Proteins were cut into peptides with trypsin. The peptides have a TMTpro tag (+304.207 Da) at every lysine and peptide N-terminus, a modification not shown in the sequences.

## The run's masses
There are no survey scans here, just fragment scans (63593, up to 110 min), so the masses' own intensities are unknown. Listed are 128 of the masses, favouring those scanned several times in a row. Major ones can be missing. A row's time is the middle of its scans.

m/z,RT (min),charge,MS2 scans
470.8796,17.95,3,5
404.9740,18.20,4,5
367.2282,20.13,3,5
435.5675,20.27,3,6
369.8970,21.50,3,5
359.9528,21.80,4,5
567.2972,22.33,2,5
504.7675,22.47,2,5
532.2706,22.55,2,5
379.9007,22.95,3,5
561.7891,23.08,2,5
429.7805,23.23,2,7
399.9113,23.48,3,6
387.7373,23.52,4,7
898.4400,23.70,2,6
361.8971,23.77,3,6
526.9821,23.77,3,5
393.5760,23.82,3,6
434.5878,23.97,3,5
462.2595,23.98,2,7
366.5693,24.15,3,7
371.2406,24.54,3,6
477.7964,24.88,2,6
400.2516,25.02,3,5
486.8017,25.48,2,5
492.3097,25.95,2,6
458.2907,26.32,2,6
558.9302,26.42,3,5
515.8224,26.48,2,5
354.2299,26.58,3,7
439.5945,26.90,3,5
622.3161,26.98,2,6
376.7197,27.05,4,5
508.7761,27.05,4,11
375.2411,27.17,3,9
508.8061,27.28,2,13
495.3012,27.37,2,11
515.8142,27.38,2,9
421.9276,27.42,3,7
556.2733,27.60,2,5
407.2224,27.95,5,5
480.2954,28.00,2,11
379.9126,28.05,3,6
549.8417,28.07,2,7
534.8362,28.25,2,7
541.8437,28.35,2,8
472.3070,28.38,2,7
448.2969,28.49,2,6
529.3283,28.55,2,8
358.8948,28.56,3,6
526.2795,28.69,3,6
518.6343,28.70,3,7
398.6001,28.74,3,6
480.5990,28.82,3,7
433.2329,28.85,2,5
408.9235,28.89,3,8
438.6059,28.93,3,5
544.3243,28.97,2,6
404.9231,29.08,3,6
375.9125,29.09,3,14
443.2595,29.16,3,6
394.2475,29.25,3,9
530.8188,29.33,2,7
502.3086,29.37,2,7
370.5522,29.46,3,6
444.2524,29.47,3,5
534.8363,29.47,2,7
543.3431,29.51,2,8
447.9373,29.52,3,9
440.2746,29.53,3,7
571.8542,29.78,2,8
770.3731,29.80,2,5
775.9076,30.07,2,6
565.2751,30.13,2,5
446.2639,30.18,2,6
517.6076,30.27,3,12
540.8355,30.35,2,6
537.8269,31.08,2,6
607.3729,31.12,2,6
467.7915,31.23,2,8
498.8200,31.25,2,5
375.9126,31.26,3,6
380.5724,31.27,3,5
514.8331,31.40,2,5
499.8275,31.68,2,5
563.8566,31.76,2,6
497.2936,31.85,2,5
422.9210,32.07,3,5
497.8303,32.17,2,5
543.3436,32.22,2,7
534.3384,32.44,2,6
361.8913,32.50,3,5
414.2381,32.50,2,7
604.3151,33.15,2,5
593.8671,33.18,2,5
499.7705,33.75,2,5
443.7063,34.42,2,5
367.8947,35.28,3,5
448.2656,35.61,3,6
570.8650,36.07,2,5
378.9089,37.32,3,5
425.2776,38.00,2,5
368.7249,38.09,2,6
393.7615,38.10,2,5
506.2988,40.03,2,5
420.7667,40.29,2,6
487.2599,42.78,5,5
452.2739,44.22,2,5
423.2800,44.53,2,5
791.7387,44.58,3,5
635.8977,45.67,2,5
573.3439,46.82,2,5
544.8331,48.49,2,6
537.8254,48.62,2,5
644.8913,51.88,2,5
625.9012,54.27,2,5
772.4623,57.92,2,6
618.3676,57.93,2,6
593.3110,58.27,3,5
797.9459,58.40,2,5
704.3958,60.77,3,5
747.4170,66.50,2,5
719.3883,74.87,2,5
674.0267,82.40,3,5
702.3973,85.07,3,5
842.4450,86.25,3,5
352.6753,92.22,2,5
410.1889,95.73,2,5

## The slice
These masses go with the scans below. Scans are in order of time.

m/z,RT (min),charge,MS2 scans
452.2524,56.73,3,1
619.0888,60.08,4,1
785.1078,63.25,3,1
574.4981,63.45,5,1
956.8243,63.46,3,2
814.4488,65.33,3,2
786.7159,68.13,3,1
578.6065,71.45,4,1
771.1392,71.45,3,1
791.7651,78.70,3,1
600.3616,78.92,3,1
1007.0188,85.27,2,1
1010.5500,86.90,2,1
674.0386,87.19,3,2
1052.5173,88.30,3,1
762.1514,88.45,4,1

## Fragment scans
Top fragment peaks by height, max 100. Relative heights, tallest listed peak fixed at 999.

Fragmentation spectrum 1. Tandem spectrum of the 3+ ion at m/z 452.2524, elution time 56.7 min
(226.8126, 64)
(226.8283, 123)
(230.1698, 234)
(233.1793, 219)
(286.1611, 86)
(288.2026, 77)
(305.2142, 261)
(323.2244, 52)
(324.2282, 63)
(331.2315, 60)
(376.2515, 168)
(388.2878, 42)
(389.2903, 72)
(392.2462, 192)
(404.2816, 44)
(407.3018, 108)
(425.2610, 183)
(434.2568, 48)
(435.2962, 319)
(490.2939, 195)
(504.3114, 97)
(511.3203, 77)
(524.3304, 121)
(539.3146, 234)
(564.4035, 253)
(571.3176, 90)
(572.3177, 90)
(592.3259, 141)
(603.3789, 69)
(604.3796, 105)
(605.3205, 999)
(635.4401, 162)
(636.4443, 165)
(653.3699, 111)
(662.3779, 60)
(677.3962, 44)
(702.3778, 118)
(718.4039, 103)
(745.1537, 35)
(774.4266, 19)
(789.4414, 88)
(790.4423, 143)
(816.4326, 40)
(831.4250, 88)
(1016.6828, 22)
Peptide call: SFYEVHIR
Assignment confidence: 99%
Annotated peaks:
y2: 288.2026
whole tag: 305.2142
b1: 392.2462
y3: 425.2610
a2: 511.3203
y4: 524.3304
b2: 539.3146
y5: 653.3699
b3: 702.3778
y6: 816.4326
b4: 831.4250

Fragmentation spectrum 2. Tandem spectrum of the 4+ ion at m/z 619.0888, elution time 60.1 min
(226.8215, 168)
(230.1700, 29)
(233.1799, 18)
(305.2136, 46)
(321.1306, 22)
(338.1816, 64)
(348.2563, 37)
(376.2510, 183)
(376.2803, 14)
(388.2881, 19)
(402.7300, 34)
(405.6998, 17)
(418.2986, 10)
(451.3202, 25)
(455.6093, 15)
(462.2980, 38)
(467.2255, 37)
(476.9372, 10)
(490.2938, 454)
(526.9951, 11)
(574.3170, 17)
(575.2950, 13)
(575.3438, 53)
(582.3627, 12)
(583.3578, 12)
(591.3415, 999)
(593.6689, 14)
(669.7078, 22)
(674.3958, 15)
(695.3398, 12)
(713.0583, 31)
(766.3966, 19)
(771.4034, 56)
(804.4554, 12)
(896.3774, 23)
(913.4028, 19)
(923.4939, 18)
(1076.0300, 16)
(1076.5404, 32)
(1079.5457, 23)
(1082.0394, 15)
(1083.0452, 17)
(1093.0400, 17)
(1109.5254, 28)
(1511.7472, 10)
Peptide call: LRDDKQPVW[Dioxidation]LDEYR
Assignment confidence: 40%
Alternatives: none of these [60%]
Annotated peaks:
whole tag: 305.2136
y2: 338.1816
b4^2: 402.7300
b1: 418.2986
b6^3: 455.6093
y3: 467.2255
b9^3: 593.6689
b11^3: 669.7078
b6-NH3^2: 674.3958
y5: 695.3398
b4: 804.4554
y6-NH3: 896.3774
y6: 913.4028
y8: 1109.5254

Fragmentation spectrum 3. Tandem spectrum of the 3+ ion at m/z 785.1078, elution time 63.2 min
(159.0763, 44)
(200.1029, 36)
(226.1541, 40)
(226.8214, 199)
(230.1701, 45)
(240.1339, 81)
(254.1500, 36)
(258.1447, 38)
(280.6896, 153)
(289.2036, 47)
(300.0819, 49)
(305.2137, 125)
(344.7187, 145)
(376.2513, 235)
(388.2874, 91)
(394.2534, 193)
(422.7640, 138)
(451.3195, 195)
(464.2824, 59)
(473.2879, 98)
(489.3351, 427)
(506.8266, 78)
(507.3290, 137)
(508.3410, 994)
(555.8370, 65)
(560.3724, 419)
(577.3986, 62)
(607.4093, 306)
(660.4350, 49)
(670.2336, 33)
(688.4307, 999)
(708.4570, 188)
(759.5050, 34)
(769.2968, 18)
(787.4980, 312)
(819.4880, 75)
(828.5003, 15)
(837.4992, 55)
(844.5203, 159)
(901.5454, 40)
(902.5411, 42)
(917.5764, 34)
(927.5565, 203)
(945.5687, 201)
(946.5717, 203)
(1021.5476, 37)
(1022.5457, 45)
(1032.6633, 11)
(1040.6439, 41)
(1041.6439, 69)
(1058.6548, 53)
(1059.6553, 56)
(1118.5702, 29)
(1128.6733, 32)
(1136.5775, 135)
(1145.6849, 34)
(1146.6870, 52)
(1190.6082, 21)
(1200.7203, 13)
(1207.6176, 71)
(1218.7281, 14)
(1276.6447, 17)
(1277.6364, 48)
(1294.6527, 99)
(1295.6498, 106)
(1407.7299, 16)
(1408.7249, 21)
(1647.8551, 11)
Peptide call: AIAQMKTN[Deamidated]GTM[Oxidation]EK isolated at M+1
Assignment confidence: 90%
Annotated peaks:
whole tag: 305.2137
b1: 376.2513
y1: 451.3195
b2: 489.3351
b3: 560.3724
a4: 660.4350
b4: 688.4307
y9-NH3: 1647.8551

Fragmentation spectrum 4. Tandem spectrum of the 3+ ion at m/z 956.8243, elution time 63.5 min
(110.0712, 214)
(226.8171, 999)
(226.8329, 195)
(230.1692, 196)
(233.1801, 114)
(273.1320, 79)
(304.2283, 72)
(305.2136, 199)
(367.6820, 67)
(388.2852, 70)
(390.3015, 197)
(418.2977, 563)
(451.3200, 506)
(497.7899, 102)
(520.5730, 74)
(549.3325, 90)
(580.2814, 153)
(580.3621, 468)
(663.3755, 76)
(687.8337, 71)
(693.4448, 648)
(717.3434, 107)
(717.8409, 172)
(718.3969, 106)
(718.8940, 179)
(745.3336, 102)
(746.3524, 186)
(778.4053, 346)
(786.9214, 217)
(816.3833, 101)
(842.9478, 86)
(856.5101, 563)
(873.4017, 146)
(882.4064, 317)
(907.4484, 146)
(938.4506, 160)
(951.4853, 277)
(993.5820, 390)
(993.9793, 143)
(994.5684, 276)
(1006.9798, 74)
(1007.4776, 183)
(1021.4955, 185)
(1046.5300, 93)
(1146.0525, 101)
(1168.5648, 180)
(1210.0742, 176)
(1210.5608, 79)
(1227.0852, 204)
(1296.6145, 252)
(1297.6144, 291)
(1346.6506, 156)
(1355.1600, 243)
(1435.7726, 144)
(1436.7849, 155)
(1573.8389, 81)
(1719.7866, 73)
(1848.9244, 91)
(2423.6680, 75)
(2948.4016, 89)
Peptide call: IMNDENFQHGGTNIHYLEK
Assignment confidence: 99%
Annotated peaks:
H immonium: 110.0712
whole tag: 305.2136
a1: 390.3015
b1: 418.2977
y1: 451.3200
b2: 549.3325
y2: 580.3621
b3: 663.3755
y3: 693.4448
b9^2: 717.3434
b9^2 M+1: 717.8409
y10^2: 718.3969
y10^2 M+1: 718.8940
b4: 778.4053
y11^2: 786.9214
b12-NH3^2: 816.3833
y4: 856.5101
b13-NH3^2: 873.4017
b5: 907.4484
b14^2: 938.4506
b15^2: 1006.9798
b6: 1021.4955
b7: 1168.5648
b8: 1296.6145
b8 M+1: 1297.6144
y10: 1435.7726
y10 M+1: 1436.7849

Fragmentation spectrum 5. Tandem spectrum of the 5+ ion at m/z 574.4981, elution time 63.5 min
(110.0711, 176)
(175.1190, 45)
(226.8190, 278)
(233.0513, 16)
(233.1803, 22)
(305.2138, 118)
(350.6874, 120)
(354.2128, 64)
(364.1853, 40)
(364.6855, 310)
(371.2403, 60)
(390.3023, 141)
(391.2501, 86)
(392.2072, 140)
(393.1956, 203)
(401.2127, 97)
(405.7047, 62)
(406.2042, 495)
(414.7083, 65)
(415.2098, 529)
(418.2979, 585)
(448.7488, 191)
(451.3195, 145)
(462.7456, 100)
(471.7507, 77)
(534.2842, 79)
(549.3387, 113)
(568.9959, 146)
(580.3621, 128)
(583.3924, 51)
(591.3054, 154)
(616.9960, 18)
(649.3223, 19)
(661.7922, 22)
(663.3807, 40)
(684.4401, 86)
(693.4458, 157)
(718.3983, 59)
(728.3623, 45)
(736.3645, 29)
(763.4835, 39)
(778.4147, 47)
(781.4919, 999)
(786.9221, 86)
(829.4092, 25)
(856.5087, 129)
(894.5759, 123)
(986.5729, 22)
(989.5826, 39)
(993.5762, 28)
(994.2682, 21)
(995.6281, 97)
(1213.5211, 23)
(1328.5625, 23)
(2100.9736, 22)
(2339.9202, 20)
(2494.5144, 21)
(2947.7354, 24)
Same neutral mass as scan 4, in a different charge state and at about the same time. The peaks in common include that scan's b3, b4, y1, y2, y3, y4, y10^2 and y11^2.
Peptide call: IMNDENFQHGGTNIHYLEK
Assignment confidence: 99%
Annotated peaks:
H immonium: 110.0711
whole tag: 305.2138
a1: 390.3023
b1: 418.2979
y1: 451.3195
b2: 549.3387
y2: 580.3621
b3: 663.3807
y3: 693.4458
y10^2: 718.3983
b4: 778.4147
y11^2: 786.9221
y4: 856.5087
y5: 993.5762

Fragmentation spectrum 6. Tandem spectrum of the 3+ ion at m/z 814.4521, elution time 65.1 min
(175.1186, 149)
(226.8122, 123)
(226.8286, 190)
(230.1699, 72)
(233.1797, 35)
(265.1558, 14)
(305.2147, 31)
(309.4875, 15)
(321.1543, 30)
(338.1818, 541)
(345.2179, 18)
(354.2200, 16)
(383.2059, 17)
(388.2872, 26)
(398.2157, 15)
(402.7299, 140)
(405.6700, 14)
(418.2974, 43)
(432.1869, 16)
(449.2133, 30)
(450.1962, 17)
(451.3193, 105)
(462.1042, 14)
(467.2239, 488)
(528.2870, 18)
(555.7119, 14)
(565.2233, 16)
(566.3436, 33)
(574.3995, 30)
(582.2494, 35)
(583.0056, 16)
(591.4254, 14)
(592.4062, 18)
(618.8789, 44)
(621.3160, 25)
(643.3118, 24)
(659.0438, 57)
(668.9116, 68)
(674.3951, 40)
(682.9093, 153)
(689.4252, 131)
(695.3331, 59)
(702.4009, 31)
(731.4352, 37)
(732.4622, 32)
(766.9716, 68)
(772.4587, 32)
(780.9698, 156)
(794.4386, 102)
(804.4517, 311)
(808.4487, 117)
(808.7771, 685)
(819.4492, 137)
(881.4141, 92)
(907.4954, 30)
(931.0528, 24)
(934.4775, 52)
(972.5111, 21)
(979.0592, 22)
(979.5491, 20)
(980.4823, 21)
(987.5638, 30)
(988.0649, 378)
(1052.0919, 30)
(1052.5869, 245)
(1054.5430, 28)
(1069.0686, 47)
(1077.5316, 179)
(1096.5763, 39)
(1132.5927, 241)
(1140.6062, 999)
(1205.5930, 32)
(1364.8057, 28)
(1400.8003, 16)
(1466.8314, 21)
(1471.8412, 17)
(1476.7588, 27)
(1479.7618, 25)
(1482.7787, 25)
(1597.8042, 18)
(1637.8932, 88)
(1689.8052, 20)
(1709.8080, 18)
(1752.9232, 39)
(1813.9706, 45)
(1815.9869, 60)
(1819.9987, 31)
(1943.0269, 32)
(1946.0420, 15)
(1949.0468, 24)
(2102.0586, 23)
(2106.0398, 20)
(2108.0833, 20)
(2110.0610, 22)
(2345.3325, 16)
Peptide call: LRDDKQPVWLDEYR
Assignment confidence: 99%
Annotated peaks:
y1: 175.1186
whole tag: 305.2147
y2-NH3: 321.1543
y2: 338.1818
b3^2: 345.2179
int. PVW: 383.2059
b4^2: 402.7299
b1: 418.2974
y3-H2O: 449.2133
y3-NH3: 450.1962
y3: 467.2239
y4-NH3: 565.2233
b2: 574.3995
y4: 582.2494
b5^2: 618.8789
b6-NH3^2: 674.3951
b6^2: 682.9093
b3: 689.4252
y5: 695.3331
b7^2: 731.4352
b8-NH3^2: 772.4587
b8^2: 780.9698
b4: 804.4517
prec-H2O^3: 808.4487
prec-NH3^3: 808.7771
y10^2: 819.4492
y6: 881.4141
y12^2: 934.4775
b11-H2O^2: 979.0592
b11-NH3^2: 979.5491
y7: 980.4823
b11^2: 988.0649
b12^2: 1052.5869
y8: 1077.5316
y9: 1205.5930
b6: 1364.8057
y10: 1637.8932
y11: 1752.9232

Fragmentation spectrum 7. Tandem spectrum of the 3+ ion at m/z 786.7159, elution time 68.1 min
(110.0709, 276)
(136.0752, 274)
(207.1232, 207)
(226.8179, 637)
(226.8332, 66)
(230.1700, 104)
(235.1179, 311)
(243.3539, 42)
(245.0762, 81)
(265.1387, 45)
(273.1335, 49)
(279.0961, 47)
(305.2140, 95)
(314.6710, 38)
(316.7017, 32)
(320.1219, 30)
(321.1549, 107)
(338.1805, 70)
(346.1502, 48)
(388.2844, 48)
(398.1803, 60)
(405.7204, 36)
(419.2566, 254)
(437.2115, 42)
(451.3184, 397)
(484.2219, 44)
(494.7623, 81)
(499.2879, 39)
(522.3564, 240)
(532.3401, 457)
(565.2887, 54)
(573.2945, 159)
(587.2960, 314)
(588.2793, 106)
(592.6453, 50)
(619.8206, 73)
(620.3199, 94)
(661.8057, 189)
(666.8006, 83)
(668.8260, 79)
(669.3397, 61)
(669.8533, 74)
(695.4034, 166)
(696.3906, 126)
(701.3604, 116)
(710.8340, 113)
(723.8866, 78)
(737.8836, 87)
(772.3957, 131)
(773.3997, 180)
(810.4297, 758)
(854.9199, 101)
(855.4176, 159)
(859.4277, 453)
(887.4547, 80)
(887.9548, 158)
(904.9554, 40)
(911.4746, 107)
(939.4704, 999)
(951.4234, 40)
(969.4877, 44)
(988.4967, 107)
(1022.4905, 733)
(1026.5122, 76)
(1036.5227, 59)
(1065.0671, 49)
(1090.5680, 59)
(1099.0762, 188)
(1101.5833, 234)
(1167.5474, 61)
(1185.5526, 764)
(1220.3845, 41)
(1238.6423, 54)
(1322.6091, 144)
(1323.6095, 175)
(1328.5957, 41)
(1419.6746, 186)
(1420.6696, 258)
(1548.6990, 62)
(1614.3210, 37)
Peptide call: NLYDEPHYYSALSYYR
Assignment confidence: 99%
Annotated peaks:
H immonium: 110.0709
Y immonium: 136.0752
int. PH-CO: 207.1232
int. PH: 235.1179
int. DE: 245.0762
int. YD: 279.0961
whole tag: 305.2140
y2-NH3: 321.1549
y2: 338.1805
int. PHY: 398.1803
b1: 419.2566
y3-NH3: 484.2219
b2: 532.3401
b7^2: 587.2960
y4: 588.2793
y10^2: 661.8057
b8^2: 668.8260
b3: 695.4034
y5: 701.3604
y6: 772.3957
b4: 810.4297
y7: 859.4277
a5: 911.4746
b5: 939.4704
y8: 1022.4905
b6: 1036.5227
y9-H2O: 1167.5474
y9: 1185.5526
y10: 1322.6091
y10 M+1: 1323.6095
y11: 1419.6746
y11 M+1: 1420.6696
y12: 1548.6990

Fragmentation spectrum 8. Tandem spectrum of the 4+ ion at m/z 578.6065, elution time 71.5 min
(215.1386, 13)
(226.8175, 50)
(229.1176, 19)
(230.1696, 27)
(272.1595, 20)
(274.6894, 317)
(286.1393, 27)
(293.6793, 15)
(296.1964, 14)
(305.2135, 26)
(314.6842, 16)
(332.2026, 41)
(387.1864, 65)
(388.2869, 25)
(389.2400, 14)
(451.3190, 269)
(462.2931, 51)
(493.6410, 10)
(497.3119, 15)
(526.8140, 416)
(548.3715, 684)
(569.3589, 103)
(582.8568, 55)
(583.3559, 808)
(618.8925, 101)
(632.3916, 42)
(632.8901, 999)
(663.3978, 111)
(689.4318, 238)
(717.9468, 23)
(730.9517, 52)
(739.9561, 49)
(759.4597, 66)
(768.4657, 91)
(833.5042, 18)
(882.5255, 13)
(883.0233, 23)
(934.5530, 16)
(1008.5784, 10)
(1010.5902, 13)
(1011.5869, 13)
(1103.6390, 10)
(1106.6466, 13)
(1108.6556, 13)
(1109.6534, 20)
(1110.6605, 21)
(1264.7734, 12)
Peptide call: KGEELVITGIDPK
Assignment confidence: 99%
Annotated peaks:
int. IT: 215.1386
int. ID: 229.1176
int. ITG: 272.1595
y2^2: 274.6894
int. GID: 286.1393
whole tag: 305.2135
y3^2: 332.2026
int. TGID: 387.1864
y1: 451.3190
b3^2: 462.2931
b4^2: 526.8140
y2: 548.3715
b5^2: 583.3559
b6^2: 632.8901
y3: 663.3978
b7^2: 689.4318
b8-H2O^2: 730.9517
b8^2: 739.9561
y4-NH3: 759.4597
b9^2: 768.4657
y5: 833.5042
b11^2: 882.5255
b11^2 M+1: 883.0233
y6: 934.5530
b6: 1264.7734

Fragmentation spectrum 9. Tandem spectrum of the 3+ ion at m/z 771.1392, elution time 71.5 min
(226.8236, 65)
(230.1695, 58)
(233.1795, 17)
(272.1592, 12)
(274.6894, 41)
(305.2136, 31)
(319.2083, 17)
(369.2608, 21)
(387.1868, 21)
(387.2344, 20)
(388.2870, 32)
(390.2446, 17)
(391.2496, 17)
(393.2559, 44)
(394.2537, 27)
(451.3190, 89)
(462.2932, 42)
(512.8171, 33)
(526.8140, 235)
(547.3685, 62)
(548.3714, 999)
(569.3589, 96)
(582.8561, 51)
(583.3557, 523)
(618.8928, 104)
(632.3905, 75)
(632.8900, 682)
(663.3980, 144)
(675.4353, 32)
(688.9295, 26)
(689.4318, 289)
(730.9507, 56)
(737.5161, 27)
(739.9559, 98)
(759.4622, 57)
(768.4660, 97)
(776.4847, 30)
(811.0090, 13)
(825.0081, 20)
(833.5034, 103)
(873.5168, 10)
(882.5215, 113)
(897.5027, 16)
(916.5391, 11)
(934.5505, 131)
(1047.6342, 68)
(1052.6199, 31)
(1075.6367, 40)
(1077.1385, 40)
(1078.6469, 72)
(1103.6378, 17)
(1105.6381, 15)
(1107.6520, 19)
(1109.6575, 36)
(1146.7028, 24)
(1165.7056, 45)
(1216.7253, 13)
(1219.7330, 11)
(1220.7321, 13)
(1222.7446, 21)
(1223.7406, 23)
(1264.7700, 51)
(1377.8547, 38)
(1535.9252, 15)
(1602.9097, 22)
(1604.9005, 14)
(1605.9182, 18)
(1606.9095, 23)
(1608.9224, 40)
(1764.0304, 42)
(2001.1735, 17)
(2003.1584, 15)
The same neutral mass as scan 8, in a different charge state and at about the same time. Recurring here: scan 8's b9^2, b11^2, y1, y2, y2^2, y3, y5 and y6.
Peptide call: KGEELVITGIDPK
Assignment confidence: 99%
Annotated peaks:
int. ITG: 272.1592
y2^2: 274.6894
whole tag: 305.2136
b1^2: 369.2608
int. TGID: 387.1868
y1: 451.3190
b3^2: 462.2932
b4^2: 526.8140
y2: 548.3714
b5^2: 583.3557
b6^2: 632.8900
y3: 663.3980
b7^2: 689.4318
b8-H2O^2: 730.9507
b1: 737.5161
b8^2: 739.9559
y4-NH3: 759.4622
b9^2: 768.4660
y4: 776.4847
b10^2: 825.0081
y5: 833.5034
b11-H2O^2: 873.5168
b11^2: 882.5215
y6-H2O: 916.5391
y6: 934.5505
y7: 1047.6342
b4: 1052.6199
y8: 1146.7028
b5: 1165.7056
b6: 1264.7700
b7: 1377.8547
b9: 1535.9252
b11: 1764.0304

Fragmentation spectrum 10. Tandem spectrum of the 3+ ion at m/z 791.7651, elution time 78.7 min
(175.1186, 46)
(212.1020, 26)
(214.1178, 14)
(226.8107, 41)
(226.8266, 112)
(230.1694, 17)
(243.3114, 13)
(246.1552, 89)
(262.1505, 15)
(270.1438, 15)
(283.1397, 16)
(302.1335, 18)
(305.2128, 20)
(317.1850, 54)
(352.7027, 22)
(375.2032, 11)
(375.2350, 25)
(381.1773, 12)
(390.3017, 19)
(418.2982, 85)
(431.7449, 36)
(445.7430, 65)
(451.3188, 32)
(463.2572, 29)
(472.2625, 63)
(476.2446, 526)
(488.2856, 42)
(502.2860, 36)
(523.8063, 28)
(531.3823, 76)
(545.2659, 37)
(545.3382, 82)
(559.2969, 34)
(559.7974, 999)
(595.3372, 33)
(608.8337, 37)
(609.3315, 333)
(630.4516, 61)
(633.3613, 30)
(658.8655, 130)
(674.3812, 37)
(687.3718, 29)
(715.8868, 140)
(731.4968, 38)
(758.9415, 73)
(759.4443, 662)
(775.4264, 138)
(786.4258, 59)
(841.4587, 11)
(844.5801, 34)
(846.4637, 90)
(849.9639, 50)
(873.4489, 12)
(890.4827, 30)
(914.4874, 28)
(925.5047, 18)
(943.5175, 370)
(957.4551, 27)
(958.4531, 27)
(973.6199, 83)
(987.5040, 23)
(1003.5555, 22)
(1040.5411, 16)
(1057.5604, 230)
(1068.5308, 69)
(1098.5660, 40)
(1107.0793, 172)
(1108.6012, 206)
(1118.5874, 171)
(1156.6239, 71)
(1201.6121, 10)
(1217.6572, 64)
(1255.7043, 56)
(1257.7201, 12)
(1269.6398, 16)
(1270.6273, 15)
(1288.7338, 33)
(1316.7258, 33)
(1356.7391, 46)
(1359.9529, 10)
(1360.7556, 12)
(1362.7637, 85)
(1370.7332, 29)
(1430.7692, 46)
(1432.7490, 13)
Peptide call: RGDAWIDVVNPATEAVISR
Assignment confidence: 99%
Annotated peaks:
y1: 175.1186
int. NP: 212.1020
int. VN: 214.1178
y2: 262.1505
int. PAT: 270.1438
int. NPA: 283.1397
int. ATE: 302.1335
whole tag: 305.2128
b3^2: 317.1850
b4^2: 352.7027
y3: 375.2350
b5^2: 445.7430
y9-H2O^2: 463.2572
y9^2: 472.2625
b6^2: 502.2860
y5: 545.3382
b7^2: 559.7974
b8^2: 609.3315
b3: 633.3613
b9^2: 658.8655
y6: 674.3812
b4-NH3: 687.3718
b10^2: 715.8868
y7: 775.4264
y8: 846.4637
b5-NH3: 873.4489
b5: 890.4827
y9-H2O: 925.5047
y9: 943.5175
b6: 1003.5555
y10-NH3: 1040.5411
y10: 1057.5604
b7: 1118.5874
y11: 1156.6239
b8: 1217.6572
y12: 1255.7043
a9: 1288.7338
b9: 1316.7258
y13: 1370.7332
b10: 1430.7692

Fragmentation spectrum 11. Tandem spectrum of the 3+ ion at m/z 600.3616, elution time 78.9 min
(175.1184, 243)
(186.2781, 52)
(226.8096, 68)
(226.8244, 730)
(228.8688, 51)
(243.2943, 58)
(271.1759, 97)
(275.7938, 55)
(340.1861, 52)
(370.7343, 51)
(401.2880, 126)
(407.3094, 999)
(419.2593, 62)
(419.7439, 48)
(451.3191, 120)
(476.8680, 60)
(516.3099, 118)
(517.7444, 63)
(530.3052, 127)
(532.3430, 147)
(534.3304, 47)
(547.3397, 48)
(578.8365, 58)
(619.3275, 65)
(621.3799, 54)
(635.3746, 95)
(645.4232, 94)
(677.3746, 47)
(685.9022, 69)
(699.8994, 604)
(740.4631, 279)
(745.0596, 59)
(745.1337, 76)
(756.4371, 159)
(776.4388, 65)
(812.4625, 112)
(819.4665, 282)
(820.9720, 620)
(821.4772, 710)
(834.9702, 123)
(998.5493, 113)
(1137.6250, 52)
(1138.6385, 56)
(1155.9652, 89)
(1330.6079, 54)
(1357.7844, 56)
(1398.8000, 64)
Peptide call: NLLREEPLEILR
Assignment confidence: 99%
Annotated peaks:
y1: 175.1184
y2-NH3: 271.1759
int. EPL: 340.1861
y6^2: 370.7343
y3: 401.2880
b1: 419.2593
b6^2: 530.3052
b2: 532.3430
b7^2: 578.8365
b8^2: 635.3746
b3: 645.4232
b9^2: 699.8994
y6: 740.4631
b10^2: 756.4371
y8: 998.5493
y9-NH3: 1137.6250
b7-H2O: 1138.6385
b9: 1398.8000

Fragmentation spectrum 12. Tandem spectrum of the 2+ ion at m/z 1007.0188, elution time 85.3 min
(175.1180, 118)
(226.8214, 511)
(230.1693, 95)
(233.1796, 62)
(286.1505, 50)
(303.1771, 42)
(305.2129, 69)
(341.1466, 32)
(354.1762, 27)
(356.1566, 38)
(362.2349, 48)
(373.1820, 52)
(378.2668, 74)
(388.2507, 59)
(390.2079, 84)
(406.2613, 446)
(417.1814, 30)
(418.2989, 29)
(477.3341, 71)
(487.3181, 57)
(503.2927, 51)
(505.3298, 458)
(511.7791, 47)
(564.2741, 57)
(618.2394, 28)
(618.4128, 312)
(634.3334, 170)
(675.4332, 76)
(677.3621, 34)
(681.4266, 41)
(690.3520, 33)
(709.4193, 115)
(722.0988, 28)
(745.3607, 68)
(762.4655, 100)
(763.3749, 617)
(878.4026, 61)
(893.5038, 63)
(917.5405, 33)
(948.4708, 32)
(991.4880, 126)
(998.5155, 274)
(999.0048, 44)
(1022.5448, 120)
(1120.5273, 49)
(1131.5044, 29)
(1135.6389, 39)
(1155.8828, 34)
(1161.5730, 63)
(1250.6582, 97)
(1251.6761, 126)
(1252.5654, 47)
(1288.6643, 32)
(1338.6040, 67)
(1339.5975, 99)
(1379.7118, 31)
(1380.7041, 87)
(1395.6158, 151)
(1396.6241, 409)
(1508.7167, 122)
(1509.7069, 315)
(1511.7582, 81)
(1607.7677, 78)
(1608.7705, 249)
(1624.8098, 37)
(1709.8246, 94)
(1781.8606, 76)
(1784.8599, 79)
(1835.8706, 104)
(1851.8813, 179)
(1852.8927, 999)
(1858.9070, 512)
Peptide call: TVLGSMELDEMLSQR
Assignment confidence: 99%
Annotated peaks:
y1: 175.1180
y2-NH3: 286.1505
y2: 303.1771
whole tag: 305.2129
y3-NH3: 373.1820
a1: 378.2668
y3: 390.2079
b1: 406.2613
a2: 477.3341
b2-H2O: 487.3181
y4: 503.2927
b2: 505.3298
b3: 618.4128
y5: 634.3334
b4: 675.4332
y6-H2O: 745.3607
b5: 762.4655
y6: 763.3749
y7: 878.4026
b6: 893.5038
y8: 991.4880
prec-NH3^2: 998.5155
b7: 1022.5448
y9: 1120.5273
b8: 1135.6389
b9: 1250.6582
y11: 1338.6040
y11 M+1: 1339.5975
b10: 1379.7118
y12: 1395.6158
y13: 1508.7167
y14: 1607.7677

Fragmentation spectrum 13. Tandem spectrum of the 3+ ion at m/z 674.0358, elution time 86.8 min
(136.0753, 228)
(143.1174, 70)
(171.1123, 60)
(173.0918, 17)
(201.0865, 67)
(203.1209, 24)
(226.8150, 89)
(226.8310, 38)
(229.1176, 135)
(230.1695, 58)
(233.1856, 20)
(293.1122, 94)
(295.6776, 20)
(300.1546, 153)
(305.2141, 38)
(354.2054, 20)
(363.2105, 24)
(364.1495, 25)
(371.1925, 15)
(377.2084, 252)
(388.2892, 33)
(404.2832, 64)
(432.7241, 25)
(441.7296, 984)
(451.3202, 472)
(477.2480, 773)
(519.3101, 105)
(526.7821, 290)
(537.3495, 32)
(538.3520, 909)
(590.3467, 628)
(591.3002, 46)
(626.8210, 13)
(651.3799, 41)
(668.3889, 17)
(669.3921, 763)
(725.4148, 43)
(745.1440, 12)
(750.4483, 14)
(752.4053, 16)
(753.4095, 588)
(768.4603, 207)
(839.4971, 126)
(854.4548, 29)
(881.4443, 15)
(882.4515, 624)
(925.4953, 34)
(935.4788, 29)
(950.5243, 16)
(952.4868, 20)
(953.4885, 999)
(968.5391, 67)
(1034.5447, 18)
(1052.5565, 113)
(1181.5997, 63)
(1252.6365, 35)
Peptide call: VDAYEAVEAVMSK
Assignment confidence: 99%
Annotated peaks:
Y immonium: 136.0753
int. AV-CO: 143.1174
int. AV: 171.1123
int. EA-CO: 173.0918
int. EA: 201.0865
int. VE: 229.1176
int. YE: 293.1122
int. EAV: 300.1546
whole tag: 305.2141
int. AYE: 364.1495
int. AVEA: 371.1925
b1: 404.2832
y1: 451.3202
b2: 519.3101
y2: 538.3520
b3: 590.3467
y3-H2O: 651.3799
y3: 669.3921
a4: 725.4148
y4-H2O: 750.4483
b4: 753.4095
y4: 768.4603
y5: 839.4971
a5: 854.4548
b5: 882.4515
a6: 925.4953
b6-H2O: 935.4788
y6-H2O: 950.5243
b6: 953.4885
y6: 968.5391
b7-H2O: 1034.5447
b7: 1052.5565
b8: 1181.5997
b9: 1252.6365

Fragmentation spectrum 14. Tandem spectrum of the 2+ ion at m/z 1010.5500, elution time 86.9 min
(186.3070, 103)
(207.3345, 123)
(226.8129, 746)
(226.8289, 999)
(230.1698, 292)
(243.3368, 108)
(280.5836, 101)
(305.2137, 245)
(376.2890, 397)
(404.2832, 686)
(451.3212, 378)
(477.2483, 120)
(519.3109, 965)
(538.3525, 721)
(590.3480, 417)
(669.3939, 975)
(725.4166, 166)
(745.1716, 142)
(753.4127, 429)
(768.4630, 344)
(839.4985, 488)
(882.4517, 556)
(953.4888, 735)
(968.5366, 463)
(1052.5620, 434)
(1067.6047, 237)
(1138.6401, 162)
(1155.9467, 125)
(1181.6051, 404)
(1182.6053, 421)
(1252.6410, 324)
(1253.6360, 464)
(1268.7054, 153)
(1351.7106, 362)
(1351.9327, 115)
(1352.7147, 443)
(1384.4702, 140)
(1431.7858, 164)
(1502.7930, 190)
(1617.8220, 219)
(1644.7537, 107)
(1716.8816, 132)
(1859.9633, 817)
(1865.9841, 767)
The same neutral mass as scan 13, in a different charge state and at about the same time. Recurring here: scan 13's b8, b9, y1, y2, y3, y4, y5 and y6.
Peptide call: VDAYEAVEAVMSK
Assignment confidence: 99%
Annotated peaks:
whole tag: 305.2137
a1: 376.2890
b1: 404.2832
y1: 451.3212
b2: 519.3109
y2: 538.3525
b3: 590.3480
y3: 669.3939
a4: 725.4166
b4: 753.4127
y4: 768.4630
y5: 839.4985
b5: 882.4517
b6: 953.4888
y6: 968.5366
b7: 1052.5620
y7: 1067.6047
y8: 1138.6401
b8: 1181.6051
b8 M+1: 1182.6053
b9: 1252.6410
b9 M+1: 1253.6360
b10: 1351.7106
b10 M+1: 1352.7147

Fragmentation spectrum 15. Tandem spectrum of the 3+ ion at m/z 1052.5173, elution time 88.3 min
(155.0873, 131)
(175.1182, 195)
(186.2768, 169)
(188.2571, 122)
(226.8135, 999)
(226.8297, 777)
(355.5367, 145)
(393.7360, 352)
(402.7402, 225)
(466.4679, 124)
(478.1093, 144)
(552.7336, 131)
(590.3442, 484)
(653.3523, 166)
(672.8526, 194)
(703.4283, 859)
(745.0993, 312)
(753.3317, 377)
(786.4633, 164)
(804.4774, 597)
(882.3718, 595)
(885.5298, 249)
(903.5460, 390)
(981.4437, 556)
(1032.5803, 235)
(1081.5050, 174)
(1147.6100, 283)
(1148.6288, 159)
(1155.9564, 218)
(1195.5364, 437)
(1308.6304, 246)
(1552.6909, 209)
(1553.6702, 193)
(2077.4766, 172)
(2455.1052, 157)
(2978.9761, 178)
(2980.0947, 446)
Peptide call: EGVITVEDGTGLQDELDVVEGMQFDR
Assignment confidence: 99%
Annotated peaks:
y1: 175.1182
b3: 590.3442
b4: 703.4283
y6: 753.3317
b5-H2O: 786.4633
b5: 804.4774
y7: 882.3718
b6-H2O: 885.5298
b6: 903.5460
y8: 981.4437
b7: 1032.5803
b8: 1147.6100
y10: 1195.5364
y11: 1308.6304
y13: 1552.6909

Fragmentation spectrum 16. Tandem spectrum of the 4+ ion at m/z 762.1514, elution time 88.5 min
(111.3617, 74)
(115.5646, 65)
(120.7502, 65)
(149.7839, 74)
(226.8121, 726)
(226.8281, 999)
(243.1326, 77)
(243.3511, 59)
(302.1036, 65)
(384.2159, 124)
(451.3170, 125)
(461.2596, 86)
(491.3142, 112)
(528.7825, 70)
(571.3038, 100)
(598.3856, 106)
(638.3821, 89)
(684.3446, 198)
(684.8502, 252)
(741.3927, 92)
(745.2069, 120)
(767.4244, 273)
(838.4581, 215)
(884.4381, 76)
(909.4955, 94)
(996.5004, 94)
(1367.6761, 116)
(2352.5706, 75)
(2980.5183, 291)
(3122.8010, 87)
Peptide call: SVFEAAQQIEASLPEGADHYFK
Assignment confidence: 90%
Annotated peaks:
y1: 451.3170
b2: 491.3142
y7^2: 571.3038
y2: 598.3856
b3: 638.3821
y9^2: 684.3446
y9^2 M+1: 684.8502
b4: 767.4244
b5: 838.4581
y13^2: 884.4381
b6: 909.4955
y5-NH3: 996.5004
y9: 1367.6761

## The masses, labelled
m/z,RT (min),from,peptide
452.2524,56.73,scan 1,SFYEVHIR
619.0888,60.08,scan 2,LRDDKQPVW[Dioxidation]LDEYR (only a guess)
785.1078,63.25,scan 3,AIAQMKTN[Deamidated]GTM[Oxidation]EK isolated at M+1
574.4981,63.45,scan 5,IMNDENFQHGGTNIHYLEK
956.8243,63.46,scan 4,IMNDENFQHGGTNIHYLEK
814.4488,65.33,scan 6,LRDDKQPVWLDEYR
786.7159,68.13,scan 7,NLYDEPHYYSALSYYR
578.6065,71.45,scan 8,KGEELVITGIDPK
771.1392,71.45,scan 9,KGEELVITGIDPK
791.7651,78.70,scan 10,RGDAWIDVVNPATEAVISR
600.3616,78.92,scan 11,NLLREEPLEILR
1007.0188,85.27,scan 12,TVLGSMELDEMLSQR
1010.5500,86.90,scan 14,VDAYEAVEAVMSK
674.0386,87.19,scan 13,VDAYEAVEAVMSK
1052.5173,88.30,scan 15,EGVITVEDGTGLQDELDVVEGMQFDR
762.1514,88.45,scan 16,SVFEAAQQIEASLPEGADHYFK